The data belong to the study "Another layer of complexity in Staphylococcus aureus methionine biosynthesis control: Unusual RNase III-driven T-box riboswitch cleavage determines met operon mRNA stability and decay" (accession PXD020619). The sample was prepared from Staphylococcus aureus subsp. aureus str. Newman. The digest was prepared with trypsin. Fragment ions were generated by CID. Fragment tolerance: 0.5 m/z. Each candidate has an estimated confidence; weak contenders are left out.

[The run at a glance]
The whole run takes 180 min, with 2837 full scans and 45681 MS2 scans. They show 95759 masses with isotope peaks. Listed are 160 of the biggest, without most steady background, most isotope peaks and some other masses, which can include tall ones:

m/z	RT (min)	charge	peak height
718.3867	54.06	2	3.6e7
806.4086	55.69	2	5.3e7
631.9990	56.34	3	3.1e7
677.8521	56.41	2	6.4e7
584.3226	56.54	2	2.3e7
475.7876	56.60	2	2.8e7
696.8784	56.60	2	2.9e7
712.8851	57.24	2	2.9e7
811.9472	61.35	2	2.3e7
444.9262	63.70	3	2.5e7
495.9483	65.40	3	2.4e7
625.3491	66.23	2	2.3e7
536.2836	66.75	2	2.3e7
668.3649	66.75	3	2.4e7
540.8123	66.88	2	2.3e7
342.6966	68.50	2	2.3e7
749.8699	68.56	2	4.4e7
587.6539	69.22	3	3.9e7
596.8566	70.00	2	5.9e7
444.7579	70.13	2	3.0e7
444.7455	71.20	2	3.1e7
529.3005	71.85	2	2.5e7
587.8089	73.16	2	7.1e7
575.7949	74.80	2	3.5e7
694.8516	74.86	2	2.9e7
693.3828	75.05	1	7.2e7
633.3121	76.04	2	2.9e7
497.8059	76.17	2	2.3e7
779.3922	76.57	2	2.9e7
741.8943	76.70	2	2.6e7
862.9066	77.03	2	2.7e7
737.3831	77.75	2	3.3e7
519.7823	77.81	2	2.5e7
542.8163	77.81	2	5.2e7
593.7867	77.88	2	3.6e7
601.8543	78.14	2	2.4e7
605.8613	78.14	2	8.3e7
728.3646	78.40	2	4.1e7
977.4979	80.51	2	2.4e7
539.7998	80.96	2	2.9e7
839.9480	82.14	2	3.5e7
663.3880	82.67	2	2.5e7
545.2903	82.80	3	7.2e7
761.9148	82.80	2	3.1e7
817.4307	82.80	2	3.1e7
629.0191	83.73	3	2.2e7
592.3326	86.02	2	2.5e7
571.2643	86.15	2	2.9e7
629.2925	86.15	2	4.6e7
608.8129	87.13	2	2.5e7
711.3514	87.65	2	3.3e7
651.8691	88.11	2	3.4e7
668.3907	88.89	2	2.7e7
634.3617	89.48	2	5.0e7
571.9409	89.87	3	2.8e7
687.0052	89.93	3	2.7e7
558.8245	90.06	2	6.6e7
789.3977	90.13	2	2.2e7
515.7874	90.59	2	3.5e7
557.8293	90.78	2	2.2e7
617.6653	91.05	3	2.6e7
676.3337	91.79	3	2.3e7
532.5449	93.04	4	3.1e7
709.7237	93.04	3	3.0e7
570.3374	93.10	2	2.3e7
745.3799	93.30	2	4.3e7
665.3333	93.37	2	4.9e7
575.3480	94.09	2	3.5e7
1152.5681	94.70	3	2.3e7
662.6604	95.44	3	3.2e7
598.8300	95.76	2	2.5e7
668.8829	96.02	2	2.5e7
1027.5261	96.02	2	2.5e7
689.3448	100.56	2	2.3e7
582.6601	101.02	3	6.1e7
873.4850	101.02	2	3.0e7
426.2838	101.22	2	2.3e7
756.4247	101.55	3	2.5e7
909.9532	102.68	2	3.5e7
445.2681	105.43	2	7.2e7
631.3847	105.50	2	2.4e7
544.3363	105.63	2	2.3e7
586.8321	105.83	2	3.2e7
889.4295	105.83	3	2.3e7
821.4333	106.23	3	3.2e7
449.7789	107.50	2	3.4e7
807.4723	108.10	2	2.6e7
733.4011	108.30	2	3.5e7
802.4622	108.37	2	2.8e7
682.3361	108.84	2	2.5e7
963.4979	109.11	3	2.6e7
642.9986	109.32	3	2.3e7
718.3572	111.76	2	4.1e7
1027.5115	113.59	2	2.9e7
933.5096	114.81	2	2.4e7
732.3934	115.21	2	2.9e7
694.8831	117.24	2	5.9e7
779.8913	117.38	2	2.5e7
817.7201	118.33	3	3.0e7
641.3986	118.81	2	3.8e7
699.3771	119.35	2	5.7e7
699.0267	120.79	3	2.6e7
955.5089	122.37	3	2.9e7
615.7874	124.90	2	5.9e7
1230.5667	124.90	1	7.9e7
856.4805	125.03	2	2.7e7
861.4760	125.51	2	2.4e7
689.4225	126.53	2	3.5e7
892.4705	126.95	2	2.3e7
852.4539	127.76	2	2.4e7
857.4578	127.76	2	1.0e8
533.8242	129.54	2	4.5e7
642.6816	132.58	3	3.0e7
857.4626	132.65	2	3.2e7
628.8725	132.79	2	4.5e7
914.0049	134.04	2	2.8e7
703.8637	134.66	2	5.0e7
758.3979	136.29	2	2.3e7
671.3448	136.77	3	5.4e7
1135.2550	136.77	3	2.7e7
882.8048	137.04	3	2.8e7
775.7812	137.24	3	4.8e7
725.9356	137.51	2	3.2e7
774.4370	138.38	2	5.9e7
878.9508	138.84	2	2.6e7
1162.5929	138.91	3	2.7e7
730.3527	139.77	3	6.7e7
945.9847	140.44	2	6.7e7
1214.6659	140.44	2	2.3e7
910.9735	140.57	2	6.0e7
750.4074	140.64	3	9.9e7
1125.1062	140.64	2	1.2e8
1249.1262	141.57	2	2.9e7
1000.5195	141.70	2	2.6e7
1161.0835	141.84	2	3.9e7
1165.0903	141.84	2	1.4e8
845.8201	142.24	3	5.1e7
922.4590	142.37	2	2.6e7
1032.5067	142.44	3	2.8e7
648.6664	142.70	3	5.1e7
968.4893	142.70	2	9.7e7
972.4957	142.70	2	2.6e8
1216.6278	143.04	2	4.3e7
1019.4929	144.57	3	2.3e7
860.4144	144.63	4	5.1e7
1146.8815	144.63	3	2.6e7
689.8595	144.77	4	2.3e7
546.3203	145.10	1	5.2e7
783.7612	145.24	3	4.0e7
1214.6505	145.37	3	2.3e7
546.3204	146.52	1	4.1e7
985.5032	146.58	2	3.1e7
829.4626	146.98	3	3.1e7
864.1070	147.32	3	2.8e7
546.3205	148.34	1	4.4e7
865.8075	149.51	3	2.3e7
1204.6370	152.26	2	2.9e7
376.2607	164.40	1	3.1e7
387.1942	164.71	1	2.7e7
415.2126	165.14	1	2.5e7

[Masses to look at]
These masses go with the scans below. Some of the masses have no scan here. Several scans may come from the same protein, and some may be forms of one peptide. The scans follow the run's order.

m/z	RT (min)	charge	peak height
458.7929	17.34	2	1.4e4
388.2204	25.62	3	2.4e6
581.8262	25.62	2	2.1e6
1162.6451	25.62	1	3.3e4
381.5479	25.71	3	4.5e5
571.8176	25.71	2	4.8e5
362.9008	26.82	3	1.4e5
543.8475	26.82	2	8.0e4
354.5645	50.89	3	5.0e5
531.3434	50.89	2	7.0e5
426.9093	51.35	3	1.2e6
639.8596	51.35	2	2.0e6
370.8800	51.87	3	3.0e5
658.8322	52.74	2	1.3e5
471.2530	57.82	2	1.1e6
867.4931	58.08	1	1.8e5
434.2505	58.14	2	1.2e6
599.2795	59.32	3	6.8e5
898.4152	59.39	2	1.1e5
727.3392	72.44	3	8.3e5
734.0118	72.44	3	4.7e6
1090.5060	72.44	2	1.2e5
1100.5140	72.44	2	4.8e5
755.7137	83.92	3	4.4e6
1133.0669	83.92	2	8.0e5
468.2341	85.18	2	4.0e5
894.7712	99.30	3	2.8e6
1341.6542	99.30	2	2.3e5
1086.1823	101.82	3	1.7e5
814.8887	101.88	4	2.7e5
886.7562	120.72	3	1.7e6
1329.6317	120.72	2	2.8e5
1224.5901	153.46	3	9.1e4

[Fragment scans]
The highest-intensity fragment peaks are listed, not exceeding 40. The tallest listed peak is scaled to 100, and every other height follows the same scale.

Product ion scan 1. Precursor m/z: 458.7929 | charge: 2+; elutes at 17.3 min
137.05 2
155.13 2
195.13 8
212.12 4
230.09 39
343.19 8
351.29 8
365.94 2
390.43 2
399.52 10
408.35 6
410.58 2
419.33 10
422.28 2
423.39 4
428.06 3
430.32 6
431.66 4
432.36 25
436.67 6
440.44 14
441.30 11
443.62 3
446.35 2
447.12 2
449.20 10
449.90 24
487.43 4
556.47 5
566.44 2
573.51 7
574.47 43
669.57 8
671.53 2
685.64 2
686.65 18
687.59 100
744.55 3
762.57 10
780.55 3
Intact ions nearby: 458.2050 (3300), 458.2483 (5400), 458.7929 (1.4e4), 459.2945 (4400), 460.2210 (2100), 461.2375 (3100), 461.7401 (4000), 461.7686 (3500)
Identified fragments: 155.13 is y1 +K(+8.01); 351.29 is y3 +PV; 487.43 is y4 +K(+8.01); 574.47 is y5 +S; 687.59 is y6 +I; 408.35 is y7^2+ +Q; 230.09 is b2 +TQ; 343.19 is b3 +I; 430.32 is b4 +S; 566.44 is b5 +K(+8.01); 762.57 is b7 +PV; 556.47 is y5-H2O; 669.57 is y6-H2O; 399.52 is y7-H2O^2+; 212.12 is b2-H2O; 744.55 is b7-H2O; 449.90 is parent-H2O^2+
Match: TQISK(+8.01)PVK(+8.01) (0.99)
From: Serine--tRNA ligase (serS, A6QD48)

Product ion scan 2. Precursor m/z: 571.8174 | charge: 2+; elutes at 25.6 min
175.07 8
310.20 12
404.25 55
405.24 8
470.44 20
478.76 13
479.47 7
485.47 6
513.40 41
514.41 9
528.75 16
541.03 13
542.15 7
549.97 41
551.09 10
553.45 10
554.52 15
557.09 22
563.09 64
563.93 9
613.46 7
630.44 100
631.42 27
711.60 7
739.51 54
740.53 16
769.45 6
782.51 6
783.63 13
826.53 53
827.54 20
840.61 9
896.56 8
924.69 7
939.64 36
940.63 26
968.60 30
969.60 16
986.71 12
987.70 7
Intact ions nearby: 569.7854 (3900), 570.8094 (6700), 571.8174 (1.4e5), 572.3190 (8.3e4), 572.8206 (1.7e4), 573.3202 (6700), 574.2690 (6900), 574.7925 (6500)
Identified fragments: 175.07 is y1 +R; 404.25 is y3 +TQ; 630.44 is y5 +PE; 478.76 is y8^2+ +IGR; 513.40 is b5; 739.51 is b7 +PE; 840.61 is b8 +T; 968.60 is b9 +Q; 613.46 is y5-NH3; 769.45 is y6-NH3; 826.53 is y7-NH3; 485.47 is a5; 711.60 is a7; 563.09 is parent-H2O^2+; 405.24 is y3 isotope; 514.41 is b5 isotope; 631.42 is y5 isotope; 740.53 is b7 isotope; 827.54 is y7-NH3 isotope; 969.60 is b9 isotope
Match: SVIGRPETQR (0.99)
From: Large ribosomal subunit protein uL30 (rpmD, A6QJ74)

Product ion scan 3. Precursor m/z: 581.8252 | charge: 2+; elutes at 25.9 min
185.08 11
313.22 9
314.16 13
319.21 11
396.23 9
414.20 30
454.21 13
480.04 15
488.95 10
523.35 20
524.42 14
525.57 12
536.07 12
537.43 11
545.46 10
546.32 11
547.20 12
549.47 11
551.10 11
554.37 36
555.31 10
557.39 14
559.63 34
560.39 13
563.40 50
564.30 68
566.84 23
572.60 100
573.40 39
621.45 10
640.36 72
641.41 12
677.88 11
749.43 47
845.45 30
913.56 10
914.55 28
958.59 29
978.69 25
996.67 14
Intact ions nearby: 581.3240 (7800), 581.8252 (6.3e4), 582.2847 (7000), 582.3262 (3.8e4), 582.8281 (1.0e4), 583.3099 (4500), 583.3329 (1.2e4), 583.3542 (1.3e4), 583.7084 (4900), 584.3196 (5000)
Identified fragments: 185.08 is y1 +R(+10.01); 313.22 is y2 +Q; 414.20 is y3 +T; 640.36 is y5 +PE; 488.95 is y8^2+ +IGR(+10.01); 523.35 is b5; 749.43 is b7 +PE; 978.69 is b9 +TQ; 396.23 is y3-H2O; 958.59 is y8-H2O; 572.60 is parent-H2O^2+; 641.41 is y5 isotope
Match: SVIGR(+10.01)PETQR(+10.01) (0.99)
From: Large ribosomal subunit protein uL30 (rpmD, A6QJ74)

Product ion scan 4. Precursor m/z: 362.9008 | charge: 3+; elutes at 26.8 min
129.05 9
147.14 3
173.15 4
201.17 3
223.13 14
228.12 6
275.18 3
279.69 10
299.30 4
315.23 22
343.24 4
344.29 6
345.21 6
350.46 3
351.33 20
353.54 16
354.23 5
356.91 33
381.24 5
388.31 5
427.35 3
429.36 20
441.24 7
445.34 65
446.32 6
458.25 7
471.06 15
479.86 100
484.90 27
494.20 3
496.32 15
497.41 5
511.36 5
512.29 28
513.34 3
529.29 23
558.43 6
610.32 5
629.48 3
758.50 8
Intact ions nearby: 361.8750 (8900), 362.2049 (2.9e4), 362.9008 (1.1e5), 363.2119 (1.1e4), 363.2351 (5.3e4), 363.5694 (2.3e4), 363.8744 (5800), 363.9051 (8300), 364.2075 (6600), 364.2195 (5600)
Identified fragments: 147.14 is y1 +K; 275.18 is y2 +K; 388.31 is y3 +L; 445.34 is y4 +G; 223.13 is y4^2+; 558.43 is y5 +L; 279.69 is y5^2+; 629.48 is y6 +A; 315.23 is y6^2+; 758.50 is y7 +E; 429.36 is y8^2+ +V; 479.86 is y9^2+ +T; 458.25 is b4; 529.29 is b5 +A; 350.46 is b7^2+ +LG; 129.05 is y1-H2O; 427.35 is y4-H2O; 441.24 is b4-NH3; 511.36 is b5-H2O; 512.29 is b5-NH3; 471.06 is b9^2+ or y9-H2O^2+; 356.91 is parent-H2O^3+; 446.32 is y4 isotope; 513.34 is b5-NH3 isotope
Match: KTVEALGLKK (0.99)
From: Large ribosomal subunit protein uL30 (rpmD, A6QJ74)

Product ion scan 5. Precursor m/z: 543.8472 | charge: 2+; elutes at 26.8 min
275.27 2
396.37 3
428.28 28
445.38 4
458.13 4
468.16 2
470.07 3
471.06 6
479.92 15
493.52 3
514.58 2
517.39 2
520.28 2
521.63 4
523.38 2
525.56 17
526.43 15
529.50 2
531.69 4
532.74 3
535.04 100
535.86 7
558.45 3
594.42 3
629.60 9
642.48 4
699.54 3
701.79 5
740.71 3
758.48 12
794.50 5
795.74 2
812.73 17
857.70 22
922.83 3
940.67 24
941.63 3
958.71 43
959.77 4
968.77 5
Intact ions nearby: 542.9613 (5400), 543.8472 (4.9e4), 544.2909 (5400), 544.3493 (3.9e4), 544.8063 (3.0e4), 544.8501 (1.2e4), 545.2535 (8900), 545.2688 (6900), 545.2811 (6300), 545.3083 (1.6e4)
Same neutral mass as scan 4, in a different charge state and at about the same time. Shared peaks include that scan's b5, y2, y4, y5, y6, y7 and y9^2+.
Identified fragments: 275.27 is y2 +KK; 445.38 is y4 +GL; 558.45 is y5 +L; 629.60 is y6 +A; 758.48 is y7 +E; 857.70 is y8 +V; 958.71 is y9 +T; 479.92 is y9^2+; 529.50 is b5; 642.48 is b6 +L; 699.54 is b7 +G; 812.73 is b8 +L; 940.67 is b9 +K; 428.28 is y4-NH3; 794.50 is b8-H2O; 535.04 is parent-H2O^2+; 959.77 is y9 isotope
Match: KTVEALGLKK (0.99)
From: Large ribosomal subunit protein uL30 (rpmD, A6QJ74)

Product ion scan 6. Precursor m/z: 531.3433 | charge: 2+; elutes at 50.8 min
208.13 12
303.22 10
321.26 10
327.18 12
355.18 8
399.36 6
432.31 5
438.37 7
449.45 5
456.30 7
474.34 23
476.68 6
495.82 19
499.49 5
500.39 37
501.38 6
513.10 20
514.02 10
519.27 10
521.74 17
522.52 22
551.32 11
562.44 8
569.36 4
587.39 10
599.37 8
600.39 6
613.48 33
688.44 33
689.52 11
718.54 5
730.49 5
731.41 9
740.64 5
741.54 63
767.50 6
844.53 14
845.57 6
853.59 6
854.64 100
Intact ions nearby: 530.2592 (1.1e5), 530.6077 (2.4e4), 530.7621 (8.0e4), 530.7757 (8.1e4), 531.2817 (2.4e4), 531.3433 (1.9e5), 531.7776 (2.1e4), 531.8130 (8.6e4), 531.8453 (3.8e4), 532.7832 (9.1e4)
Identified fragments: 399.36 is y3 +LTR(+10.01); 500.39 is y4 +T; 613.48 is y5 +I; 741.54 is y6 +Q; 854.64 is y7 +L; 495.82 is y8^2+ +K(+8.01); 208.13 is b2 +AK(+8.01); 321.26 is b3 +L; 449.45 is b4 +Q; 562.44 is b5 +I; 303.22 is b3-H2O; 432.31 is b4-NH3; 522.52 is parent-H2O^2+; 501.38 is y4 isotope
Match: AK(+8.01)LQITLTR(+10.01) (0.99)
From: Large ribosomal subunit protein uL30 (rpmD, A6QJ74)

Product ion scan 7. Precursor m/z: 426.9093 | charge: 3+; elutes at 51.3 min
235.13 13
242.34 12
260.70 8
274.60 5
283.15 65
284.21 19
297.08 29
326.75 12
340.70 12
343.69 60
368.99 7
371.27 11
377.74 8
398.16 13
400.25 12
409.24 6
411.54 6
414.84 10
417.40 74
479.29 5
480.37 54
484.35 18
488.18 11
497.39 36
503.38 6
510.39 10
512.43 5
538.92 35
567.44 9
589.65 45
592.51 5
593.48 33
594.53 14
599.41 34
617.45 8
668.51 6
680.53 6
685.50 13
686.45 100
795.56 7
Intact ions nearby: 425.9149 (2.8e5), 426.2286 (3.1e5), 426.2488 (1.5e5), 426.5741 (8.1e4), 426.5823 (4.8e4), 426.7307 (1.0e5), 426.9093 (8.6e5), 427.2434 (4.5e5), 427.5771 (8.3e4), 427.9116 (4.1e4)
Identified fragments: 242.34 is y2 +SK(+8.01); 371.27 is y3 +E; 484.35 is y4 +I; 599.41 is y5 +D; 686.45 is y6 +S; 343.69 is y6^2+; 400.25 is y7^2+ +I; 589.65 is y10^2+ +K(+8.01)EI; 480.37 is b4; 593.48 is b5 +I; 297.08 is b5^2+; 680.53 is b6 +S; 340.70 is b6^2+; 795.56 is b7 +D; 398.16 is b7^2+; 668.51 is y6-H2O; 512.43 is y9-H2O^2+; 510.39 is b9-H2O^2+; 594.53 is b5 isotope
Match: TK(+8.01)EIISDIESK(+8.01) (0.99)
From: Uncharacterized protein (NWMN_1861, A0A0H3K9B0)

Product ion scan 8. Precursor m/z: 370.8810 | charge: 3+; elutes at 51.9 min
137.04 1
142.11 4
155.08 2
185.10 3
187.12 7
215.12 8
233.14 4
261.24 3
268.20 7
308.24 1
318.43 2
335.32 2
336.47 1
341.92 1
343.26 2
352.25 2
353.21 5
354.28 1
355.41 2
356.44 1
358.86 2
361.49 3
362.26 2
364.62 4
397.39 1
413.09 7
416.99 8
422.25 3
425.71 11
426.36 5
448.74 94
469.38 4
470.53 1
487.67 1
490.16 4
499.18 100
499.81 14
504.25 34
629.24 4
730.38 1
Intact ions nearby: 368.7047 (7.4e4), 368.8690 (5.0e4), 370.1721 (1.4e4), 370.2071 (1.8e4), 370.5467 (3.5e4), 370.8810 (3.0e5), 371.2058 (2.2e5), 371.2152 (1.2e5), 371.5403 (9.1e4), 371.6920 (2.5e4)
Identified fragments: 448.74 is y7^2+; 499.18 is y8^2+ +T; 215.12 is b2 +IT; 422.25 is b7^2+; 187.12 is a2
Match: ITAFR(+10.01)DELK(+8.01) (0.99)
From: Haloacid dehalogenase-like hydrolase (NWMN_2054, A0A0H3K9Q4)

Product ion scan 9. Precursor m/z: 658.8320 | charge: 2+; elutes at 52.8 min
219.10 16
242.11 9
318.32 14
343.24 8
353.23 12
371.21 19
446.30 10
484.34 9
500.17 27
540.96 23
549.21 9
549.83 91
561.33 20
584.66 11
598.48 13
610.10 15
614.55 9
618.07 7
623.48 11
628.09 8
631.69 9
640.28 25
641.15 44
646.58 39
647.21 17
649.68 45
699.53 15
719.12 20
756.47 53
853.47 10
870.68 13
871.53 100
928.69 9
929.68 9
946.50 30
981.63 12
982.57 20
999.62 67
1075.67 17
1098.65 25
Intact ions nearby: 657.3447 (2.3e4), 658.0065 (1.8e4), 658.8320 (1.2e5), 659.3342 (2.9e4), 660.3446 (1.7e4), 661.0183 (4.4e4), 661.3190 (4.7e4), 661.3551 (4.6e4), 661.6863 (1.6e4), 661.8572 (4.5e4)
Identified fragments: 242.11 is y2 +SK(+8.01); 371.21 is y3 +E; 484.34 is y4 +I; 598.48 is y5 +N; 699.53 is y6 +T; 756.47 is y7 +G; 871.53 is y8 +D; 999.62 is y9 +Q; 1098.65 is y10 +V; 549.83 is y10^2+; 623.48 is y11^2+ +F; 219.10 is b2 +AF; 318.32 is b3 +V; 446.30 is b4 +Q; 561.33 is b5 +D; 946.50 is b9; 1075.67 is b10 +E; 353.23 is y3-H2O; 853.47 is y8-H2O; 981.63 is y9-H2O; 982.57 is y9-NH3; 928.69 is b9-H2O; 649.68 is parent-H2O^2+
Match: AFVQDGTNIESK(+8.01) (0.99)
From: Uncharacterized protein (NWMN_2352, A0A0H3KAE9)

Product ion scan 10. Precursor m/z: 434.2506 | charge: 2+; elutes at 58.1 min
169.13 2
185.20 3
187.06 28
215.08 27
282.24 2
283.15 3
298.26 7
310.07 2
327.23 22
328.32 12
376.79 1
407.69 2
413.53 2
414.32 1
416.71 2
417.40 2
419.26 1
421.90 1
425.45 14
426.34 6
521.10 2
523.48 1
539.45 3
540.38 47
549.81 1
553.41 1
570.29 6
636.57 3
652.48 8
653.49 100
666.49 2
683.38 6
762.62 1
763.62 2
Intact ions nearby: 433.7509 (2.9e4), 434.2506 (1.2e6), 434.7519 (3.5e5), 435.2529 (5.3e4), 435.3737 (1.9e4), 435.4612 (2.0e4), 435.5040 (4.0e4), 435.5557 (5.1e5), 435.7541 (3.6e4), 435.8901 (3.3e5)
Identified fragments: 185.20 is y1 +R(+10.01); 298.26 is y2 +L; 426.34 is y3 +Q; 540.38 is y4 +N; 653.49 is y5 +I; 327.23 is y5^2+; 215.08 is b2 +DV; 570.29 is b5 +INQ; 683.38 is b6 +L; 636.57 is y5-NH3; 187.06 is a2; 425.45 is parent-H2O^2+
Match: DVINQLR(+10.01) (0.99)
From: Haloacid dehalogenase-like hydrolase (NWMN_2054, A0A0H3K9Q4)

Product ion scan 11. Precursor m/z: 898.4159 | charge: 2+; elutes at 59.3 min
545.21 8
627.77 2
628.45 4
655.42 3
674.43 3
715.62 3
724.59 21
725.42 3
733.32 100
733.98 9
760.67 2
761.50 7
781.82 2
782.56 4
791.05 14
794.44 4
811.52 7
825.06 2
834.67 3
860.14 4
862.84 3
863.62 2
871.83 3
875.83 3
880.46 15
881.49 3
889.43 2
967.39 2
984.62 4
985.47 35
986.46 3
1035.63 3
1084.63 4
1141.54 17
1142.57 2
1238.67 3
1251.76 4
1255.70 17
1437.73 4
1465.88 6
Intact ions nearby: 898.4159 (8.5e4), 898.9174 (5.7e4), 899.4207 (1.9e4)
Identified fragments: 674.43 is y5; 761.50 is y6 +S; 985.47 is y8 +SH; 1084.63 is y9 +V; 1141.54 is y10 +G; 1255.70 is y11 +N; 628.45 is y11^2+; 1465.88 is y13 +PI; 733.32 is y13^2+; 791.05 is y14^2+ +D; 655.42 is b6; 811.52 is b8 +GV; 1035.63 is b10 +SH; 1251.76 is b12 +SE; 1437.73 is b13 +W; 1238.67 is y11-NH3; 724.59 is y13-H2O^2+; 794.44 is b8-NH3; 880.46 is y7-H2O or b9-H2O; 986.46 is y8 isotope; 1142.57 is y10 isotope
Match: SQDPINGVSHSEWSSR(+10.01) (0.99)
From: Haloacid dehalogenase-like hydrolase (NWMN_2054, A0A0H3K9Q4)

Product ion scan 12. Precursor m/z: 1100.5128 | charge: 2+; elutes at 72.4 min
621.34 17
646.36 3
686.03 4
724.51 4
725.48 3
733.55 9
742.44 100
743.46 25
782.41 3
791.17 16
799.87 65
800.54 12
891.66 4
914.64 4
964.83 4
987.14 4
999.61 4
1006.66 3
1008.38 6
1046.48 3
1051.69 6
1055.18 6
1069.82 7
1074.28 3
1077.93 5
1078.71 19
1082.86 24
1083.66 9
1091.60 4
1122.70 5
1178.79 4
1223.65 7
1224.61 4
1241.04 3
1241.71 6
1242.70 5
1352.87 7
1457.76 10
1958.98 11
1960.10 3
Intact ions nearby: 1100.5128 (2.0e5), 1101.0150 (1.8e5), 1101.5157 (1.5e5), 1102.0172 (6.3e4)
Identified fragments: 646.36 is y5; 743.46 is y6 +P; 1241.71 is y10; 621.34 is y10^2+; 686.03 is y11^2+ +E; 742.44 is y12^2+ +I; 799.87 is y13^2+ +D; 914.64 is y15^2+ +ND; 1457.76 is b13; 1958.98 is b17; 891.66 is y7-H2O; 1051.69 is y8-H2O; 1122.70 is y9-H2O; 1223.65 is y10-H2O; 733.55 is y12-H2O^2+; 791.17 is y13-H2O^2+; 1091.60 is parent-H2O^2+; 1242.70 is y10 isotope; 1960.10 is b17 isotope
Match: ALSTNDDIETAC(+57.02)R(+10.01)PFQEGR(+10.01) (0.99)
From: 3-oxoacyl-[acyl-carrier-protein] synthase 2 (fabF, Q5TKS0)

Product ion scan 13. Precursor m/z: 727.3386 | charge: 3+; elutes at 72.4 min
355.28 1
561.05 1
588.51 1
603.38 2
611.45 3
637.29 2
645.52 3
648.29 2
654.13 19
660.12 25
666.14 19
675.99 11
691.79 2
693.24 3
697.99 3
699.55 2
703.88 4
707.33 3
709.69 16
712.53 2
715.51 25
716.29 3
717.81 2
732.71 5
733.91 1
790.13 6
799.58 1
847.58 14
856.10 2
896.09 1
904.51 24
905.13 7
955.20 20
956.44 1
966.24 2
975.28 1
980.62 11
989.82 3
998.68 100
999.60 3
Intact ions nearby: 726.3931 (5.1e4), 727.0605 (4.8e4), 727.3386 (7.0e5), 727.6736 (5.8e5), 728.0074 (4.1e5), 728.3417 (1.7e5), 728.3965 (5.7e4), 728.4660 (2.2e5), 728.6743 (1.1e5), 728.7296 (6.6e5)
Against scan 12, this peptide measures about 20.02 Da lighter. Moved by the same mass, divided by the ion's charge: that scan's y10^2+ to 611.45, y11^2+ to 675.99, y12^2+ to 732.71, y13^2+ to 790.13, y15^2+ to 904.51.
Identified fragments: 611.45 is y10^2+; 675.99 is y11^2+ +E; 732.71 is y12^2+ +I; 790.13 is y13^2+ +D; 847.58 is y14^2+ +D; 904.51 is y15^2+ +N; 955.20 is y16^2+ +T; 998.68 is y17^2+ +S; 666.14 is y17^3+; 703.88 is y18^3+ +L; 660.12 is y17-H2O^3+; 715.51 is b13-H2O^2+ or y6-H2O
Match: ALSTNDDIETAC(+57.02)RPFQEGR (0.99)
From: 3-oxoacyl-[acyl-carrier-protein] synthase 2 (fabF, Q5TKS0)

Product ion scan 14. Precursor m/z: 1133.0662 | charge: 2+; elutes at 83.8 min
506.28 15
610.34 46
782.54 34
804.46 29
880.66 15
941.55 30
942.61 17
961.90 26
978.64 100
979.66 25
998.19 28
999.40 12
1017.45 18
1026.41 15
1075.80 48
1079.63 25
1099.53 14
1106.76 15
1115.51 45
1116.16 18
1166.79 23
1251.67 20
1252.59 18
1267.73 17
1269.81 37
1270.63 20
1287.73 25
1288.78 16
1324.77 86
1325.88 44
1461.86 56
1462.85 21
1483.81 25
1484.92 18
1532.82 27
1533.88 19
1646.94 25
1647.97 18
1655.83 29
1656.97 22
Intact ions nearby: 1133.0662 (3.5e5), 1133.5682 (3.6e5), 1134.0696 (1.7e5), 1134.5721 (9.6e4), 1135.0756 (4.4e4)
Identified fragments: 610.34 is y5; 782.54 is y7 +GD; 978.64 is y9 +PV; 1079.63 is y10 +T; 1166.79 is y11 +S; 1267.73 is y12 +T; 1324.77 is y13 +G; 1461.86 is y14 +H; 1532.82 is y15 +A; 1646.94 is y16 +N; 880.66 is y17^2+ +L; 1026.41 is y19^2+ +QY; 1075.80 is y20^2+ +V; 506.28 is b4; 804.46 is b7 +LNA; 941.55 is b8 +H; 1099.53 is b10 +GT; 1287.73 is b12 +ST; 1483.81 is b14 +PV; 1655.83 is b16 +GD; 942.61 is b8 isotope; 979.66 is y9 isotope; 1288.78 is b12 isotope; 1325.88 is y13 isotope; 1462.85 is y14 isotope; 1484.92 is b14 isotope; 1533.88 is y15 isotope; 1647.97 is y16 isotope; 1656.97 is b16 isotope
Match: DVQYLNAHGTSTPVGDLNEVK(+8.01) (0.99)
From: 3-oxoacyl-[acyl-carrier-protein] synthase 2 (fabF, Q5TKS0)

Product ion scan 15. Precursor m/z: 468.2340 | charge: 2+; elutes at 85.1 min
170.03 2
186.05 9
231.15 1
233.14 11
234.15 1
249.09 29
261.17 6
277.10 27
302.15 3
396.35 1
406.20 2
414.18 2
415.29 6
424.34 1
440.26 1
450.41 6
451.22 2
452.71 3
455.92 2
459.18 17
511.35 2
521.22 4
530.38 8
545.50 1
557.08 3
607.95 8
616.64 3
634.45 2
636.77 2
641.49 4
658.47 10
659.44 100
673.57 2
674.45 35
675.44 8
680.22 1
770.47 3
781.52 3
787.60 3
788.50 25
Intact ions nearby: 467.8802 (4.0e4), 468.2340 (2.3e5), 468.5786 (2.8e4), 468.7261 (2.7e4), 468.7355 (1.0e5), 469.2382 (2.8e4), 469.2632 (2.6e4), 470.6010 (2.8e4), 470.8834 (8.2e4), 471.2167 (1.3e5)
Identified fragments: 302.15 is y2 +FK(+8.01); 415.29 is y3 +L; 530.38 is y4 +D; 659.44 is y5 +E; 788.50 is y6 +E; 277.10 is b2 +FE; 406.20 is b3 +E; 521.22 is b4 +D; 781.52 is b6 +LF; 641.49 is y5-H2O; 770.47 is y6-H2O; 249.09 is a2; 459.18 is parent-H2O^2+
Match: FEEDLFK(+8.01) (0.99)
From: Serine--tRNA ligase (serS, A6QD48)

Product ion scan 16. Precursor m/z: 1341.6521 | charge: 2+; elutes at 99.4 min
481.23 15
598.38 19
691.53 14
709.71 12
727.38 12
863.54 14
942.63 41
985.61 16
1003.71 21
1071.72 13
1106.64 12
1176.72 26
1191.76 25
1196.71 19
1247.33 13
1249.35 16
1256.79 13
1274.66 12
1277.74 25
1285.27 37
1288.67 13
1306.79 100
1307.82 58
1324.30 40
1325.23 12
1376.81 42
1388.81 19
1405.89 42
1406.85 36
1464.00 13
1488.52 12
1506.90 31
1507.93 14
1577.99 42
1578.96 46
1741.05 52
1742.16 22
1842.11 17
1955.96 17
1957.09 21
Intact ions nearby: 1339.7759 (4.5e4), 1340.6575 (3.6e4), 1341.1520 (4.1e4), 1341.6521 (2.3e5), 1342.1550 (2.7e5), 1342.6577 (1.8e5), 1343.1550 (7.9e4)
Identified fragments: 598.38 is y6; 727.38 is y7 +E; 942.63 is y9 +TN; 1176.72 is y11 +AY; 1277.74 is y12 +T; 1376.81 is y13 +V; 1578.96 is y15 +SD; 1249.35 is y23^2+; 691.53 is b6; 1003.71 is b9 +QAL; 1191.76 is b11 +TS; 1306.79 is b12 +D; 1405.89 is b13 +V; 1506.90 is b14 +T; 1577.99 is b15 +A; 1741.05 is b16 +Y; 1842.11 is b17 +T; 985.61 is b9-H2O; 1388.81 is b13-NH3; 1307.82 is b12 isotope; 1406.85 is b13 isotope; 1507.93 is b14 isotope; 1742.16 is b16 isotope
Match: NAR(+10.01)PEIQALTSDVTAYTNEEDGAAK(+8.01) (0.99)
From: Haloacid dehalogenase-like hydrolase (NWMN_2054, A0A0H3K9Q4)

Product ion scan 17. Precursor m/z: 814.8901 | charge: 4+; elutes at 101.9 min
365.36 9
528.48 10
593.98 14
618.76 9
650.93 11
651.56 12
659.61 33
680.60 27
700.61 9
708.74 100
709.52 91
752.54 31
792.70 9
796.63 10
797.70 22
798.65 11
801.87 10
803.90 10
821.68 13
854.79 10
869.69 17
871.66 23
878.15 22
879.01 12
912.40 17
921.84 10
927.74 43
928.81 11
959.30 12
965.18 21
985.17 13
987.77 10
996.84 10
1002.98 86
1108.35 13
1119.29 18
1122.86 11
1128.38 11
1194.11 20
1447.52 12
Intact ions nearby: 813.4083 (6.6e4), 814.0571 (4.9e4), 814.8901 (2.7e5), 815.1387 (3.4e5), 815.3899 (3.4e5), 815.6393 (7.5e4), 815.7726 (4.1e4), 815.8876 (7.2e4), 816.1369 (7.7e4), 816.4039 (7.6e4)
Identified fragments: 365.36 is y3 +LPK(+8.01); 651.56 is y6 +TGQ; 708.74 is y7 +G; 871.66 is y8 +Y; 528.48 is b9^2+; 593.98 is b10^2+ +M; 659.61 is b11^2+ +M; 821.68 is b14^2+ +VPQ; 878.15 is b15^2+ +L; 927.74 is b16^2+ +V; 680.60 is b18^3+ +NA; 1128.38 is b20^2+ +DT; 965.18 is b26^3+; 1119.29 is b20-H2O^2+
Match: HTTQHGYTEMMVPQLVNADTMYGTGQLPK(+8.01) (0.90)
From: Serine--tRNA ligase (serS, A6QD48)

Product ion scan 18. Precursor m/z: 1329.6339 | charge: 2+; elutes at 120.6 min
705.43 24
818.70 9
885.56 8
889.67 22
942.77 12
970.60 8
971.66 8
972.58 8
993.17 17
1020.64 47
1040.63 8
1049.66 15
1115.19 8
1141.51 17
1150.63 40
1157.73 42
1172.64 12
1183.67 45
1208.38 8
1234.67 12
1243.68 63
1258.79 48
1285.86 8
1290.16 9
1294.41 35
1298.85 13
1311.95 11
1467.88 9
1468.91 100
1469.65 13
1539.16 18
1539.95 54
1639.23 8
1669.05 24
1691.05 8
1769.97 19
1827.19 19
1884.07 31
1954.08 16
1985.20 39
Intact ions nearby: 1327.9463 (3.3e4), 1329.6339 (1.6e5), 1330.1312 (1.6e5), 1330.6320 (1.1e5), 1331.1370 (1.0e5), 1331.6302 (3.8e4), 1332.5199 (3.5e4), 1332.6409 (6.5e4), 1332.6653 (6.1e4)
Identified fragments: 705.43 is y7; 818.70 is y8 +I; 889.67 is y9 +A; 1020.64 is y10 +M; 1157.73 is y11 +H; 1258.79 is y12 +T; 1468.91 is y14 +PI; 1539.95 is y15 +A; 1669.05 is y16 +E; 1827.19 is y18 +GT; 1884.07 is y19 +G; 942.77 is y19^2+; 1985.20 is y20 +T; 993.17 is y20^2+; 1049.66 is y21^2+ +I; 1150.63 is y23^2+ +AM; 1208.38 is y24^2+ +D; 1243.68 is y25^2+ +A; 1954.08 is b20; 1040.63 is y21-H2O^2+; 1234.67 is y25-H2O^2+; 1172.64 is b13-H2O; 885.56 is y17^2+ or b18^2+; 1769.97 is b18 or y17
Match: GDADAMITGGTEAPITHMAIAGFSASR(+10.01) (0.99)
From: 3-oxoacyl-[acyl-carrier-protein] synthase 2 (fabF, Q5TKS0)

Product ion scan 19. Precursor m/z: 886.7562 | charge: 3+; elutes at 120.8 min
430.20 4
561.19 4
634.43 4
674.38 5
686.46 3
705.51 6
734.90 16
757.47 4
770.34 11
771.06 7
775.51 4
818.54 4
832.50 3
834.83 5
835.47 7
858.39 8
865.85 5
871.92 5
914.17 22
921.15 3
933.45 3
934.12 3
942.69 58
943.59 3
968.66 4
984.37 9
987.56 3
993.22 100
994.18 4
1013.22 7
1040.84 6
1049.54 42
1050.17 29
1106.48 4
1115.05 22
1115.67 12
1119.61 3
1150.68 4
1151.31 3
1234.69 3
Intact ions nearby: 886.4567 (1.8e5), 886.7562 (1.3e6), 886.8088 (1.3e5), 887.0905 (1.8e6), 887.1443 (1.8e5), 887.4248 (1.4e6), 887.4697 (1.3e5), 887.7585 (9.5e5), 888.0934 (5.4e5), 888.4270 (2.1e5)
The same neutral mass as scan 18, at another charge and at about the same time. Shared peaks include that scan's y7, y8, y19^2+, y20^2+, y21^2+ and y23^2+.
Identified fragments: 634.43 is y6; 705.51 is y7 +A; 818.54 is y8 +I; 686.46 is y13^2+; 734.90 is y14^2+ +P; 770.34 is y15^2+ +A; 914.17 is y18^2+ +GTE; 942.69 is y19^2+ +G; 993.22 is y20^2+ +T; 1049.54 is y21^2+ +I; 1150.68 is y23^2+ +AM; 561.19 is b6; 674.38 is b7 +I; 775.51 is b8 +T; 832.50 is b9 +G; 1119.61 is b12 +GTE; 921.15 is b19^2+; 1013.22 is b21^2+ +IA; 984.37 is y20-H2O^2+; 757.47 is b8-H2O; 1115.05 is b23^2+ or y22^2+
Match: GDADAMITGGTEAPITHMAIAGFSASR(+10.01) (0.99)
From: 3-oxoacyl-[acyl-carrier-protein] synthase 2 (fabF, Q5TKS0)

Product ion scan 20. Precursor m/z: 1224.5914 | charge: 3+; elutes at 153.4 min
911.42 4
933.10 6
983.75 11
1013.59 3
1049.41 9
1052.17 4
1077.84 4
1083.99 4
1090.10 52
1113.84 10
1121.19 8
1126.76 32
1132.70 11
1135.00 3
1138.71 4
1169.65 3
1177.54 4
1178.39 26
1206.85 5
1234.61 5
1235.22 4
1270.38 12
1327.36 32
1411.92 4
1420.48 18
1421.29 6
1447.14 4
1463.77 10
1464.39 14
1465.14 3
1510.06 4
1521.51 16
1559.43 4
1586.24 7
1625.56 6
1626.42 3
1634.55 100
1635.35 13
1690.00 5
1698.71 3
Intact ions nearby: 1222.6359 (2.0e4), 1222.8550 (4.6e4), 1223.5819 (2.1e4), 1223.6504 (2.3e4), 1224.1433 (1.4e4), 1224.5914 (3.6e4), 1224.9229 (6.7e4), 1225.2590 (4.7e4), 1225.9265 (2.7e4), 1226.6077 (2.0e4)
Identified fragments: 933.10 is y16^2+; 983.75 is y17^2+ +T; 1049.41 is y18^2+ +M; 1113.84 is y19^2+ +E; 1178.39 is y20^2+ +E; 1234.61 is y21^2+ +L; 1270.38 is y22^2+ +A; 1327.36 is y23^2+ +N; 1420.48 is y24^2+ +W; 1463.77 is y25^2+ +S; 1521.51 is y26^2+ +D; 1634.55 is y28^2+ +PE; 1090.10 is y28^3+; 1132.70 is y29^3+ +Q; 1126.76 is y29-H2O^3+
Match: FEQPEDSWNALEEMTTNAEAILEELGLPYR(+10.01)R(+10.01) (0.90)
From: Serine--tRNA ligase (serS, A6QD48)

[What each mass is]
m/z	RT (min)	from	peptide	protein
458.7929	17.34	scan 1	TQISK(+8.01)PVK(+8.01)	serS
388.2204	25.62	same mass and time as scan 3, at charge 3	SVIGR(+10.01)PETQR(+10.01)	rpmD
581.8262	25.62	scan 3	SVIGR(+10.01)PETQR(+10.01)	rpmD
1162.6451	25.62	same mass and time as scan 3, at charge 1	SVIGR(+10.01)PETQR(+10.01)	rpmD
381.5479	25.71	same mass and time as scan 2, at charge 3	SVIGRPETQR	rpmD
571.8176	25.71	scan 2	SVIGRPETQR	rpmD
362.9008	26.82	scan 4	KTVEALGLKK	rpmD
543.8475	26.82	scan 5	KTVEALGLKK	rpmD
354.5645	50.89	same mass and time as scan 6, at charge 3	AK(+8.01)LQITLTR(+10.01)	rpmD
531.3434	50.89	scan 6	AK(+8.01)LQITLTR(+10.01)	rpmD
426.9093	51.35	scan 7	TK(+8.01)EIISDIESK(+8.01)	Uncharacterized protein (A0A0H3K9B0)
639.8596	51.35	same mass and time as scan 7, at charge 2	TK(+8.01)EIISDIESK(+8.01)	Uncharacterized protein (A0A0H3K9B0)
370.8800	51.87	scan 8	ITAFR(+10.01)DELK(+8.01)	Haloacid dehalogenase-like hydrolase (A0A0H3K9Q4)
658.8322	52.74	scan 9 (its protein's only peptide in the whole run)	AFVQDGTNIESK(+8.01)	Uncharacterized protein (A0A0H3KAE9) (rests on one peptide)
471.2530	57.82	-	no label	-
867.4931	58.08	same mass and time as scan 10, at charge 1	DVINQLR(+10.01)	Haloacid dehalogenase-like hydrolase (A0A0H3K9Q4)
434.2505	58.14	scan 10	DVINQLR(+10.01)	Haloacid dehalogenase-like hydrolase (A0A0H3K9Q4)
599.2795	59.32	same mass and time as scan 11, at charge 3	SQDPINGVSHSEWSSR(+10.01)	Haloacid dehalogenase-like hydrolase (A0A0H3K9Q4)
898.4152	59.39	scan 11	SQDPINGVSHSEWSSR(+10.01)	Haloacid dehalogenase-like hydrolase (A0A0H3K9Q4)
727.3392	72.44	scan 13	ALSTNDDIETAC(+57.02)RPFQEGR	fabF
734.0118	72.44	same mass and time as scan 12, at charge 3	ALSTNDDIETAC(+57.02)R(+10.01)PFQEGR(+10.01)	fabF
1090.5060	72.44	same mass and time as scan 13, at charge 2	ALSTNDDIETAC(+57.02)RPFQEGR	fabF
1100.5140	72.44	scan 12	ALSTNDDIETAC(+57.02)R(+10.01)PFQEGR(+10.01)	fabF
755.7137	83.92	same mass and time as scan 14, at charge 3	DVQYLNAHGTSTPVGDLNEVK(+8.01)	fabF
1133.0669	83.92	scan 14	DVQYLNAHGTSTPVGDLNEVK(+8.01)	fabF
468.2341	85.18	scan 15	FEEDLFK(+8.01)	serS
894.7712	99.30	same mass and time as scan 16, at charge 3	NAR(+10.01)PEIQALTSDVTAYTNEEDGAAK(+8.01)	Haloacid dehalogenase-like hydrolase (A0A0H3K9Q4)
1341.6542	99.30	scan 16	NAR(+10.01)PEIQALTSDVTAYTNEEDGAAK(+8.01)	Haloacid dehalogenase-like hydrolase (A0A0H3K9Q4)
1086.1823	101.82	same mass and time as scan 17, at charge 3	HTTQHGYTEMMVPQLVNADTMYGTGQLPK(+8.01)	serS
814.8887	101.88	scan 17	HTTQHGYTEMMVPQLVNADTMYGTGQLPK(+8.01)	serS
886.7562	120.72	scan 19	GDADAMITGGTEAPITHMAIAGFSASR(+10.01)	fabF
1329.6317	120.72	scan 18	GDADAMITGGTEAPITHMAIAGFSASR(+10.01)	fabF
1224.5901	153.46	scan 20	FEQPEDSWNALEEMTTNAEAILEELGLPYR(+10.01)R(+10.01)	serS

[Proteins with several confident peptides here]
- Scans 1, 15, 17 and 20: 4 peptides of Serine--tRNA ligase (serS, A6QD48). These scans cover residues 185-220, 289-319 and 421-428 of its 428 residues.
- Scans 2, 3, 4, 5 and 6: 3 peptides of Large ribosomal subunit protein uL30 (rpmD, A6QJ74). These scans cover residues 2-30 of its 59 residues.
- Scans 8, 10, 11 and 16: 4 peptides of Haloacid dehalogenase-like hydrolase (NWMN_2054, A0A0H3K9Q4). These scans cover residues 28-34, 128-143, 175-183 and 252-276 of its 285 residues.
- Scans 12, 13, 14, 18 and 19: 3 peptides of 3-oxoacyl-[acyl-carrier-protein] synthase 2 (fabF, Q5TKS0). These scans cover residues 175-220 and 290-310 of its 403 residues.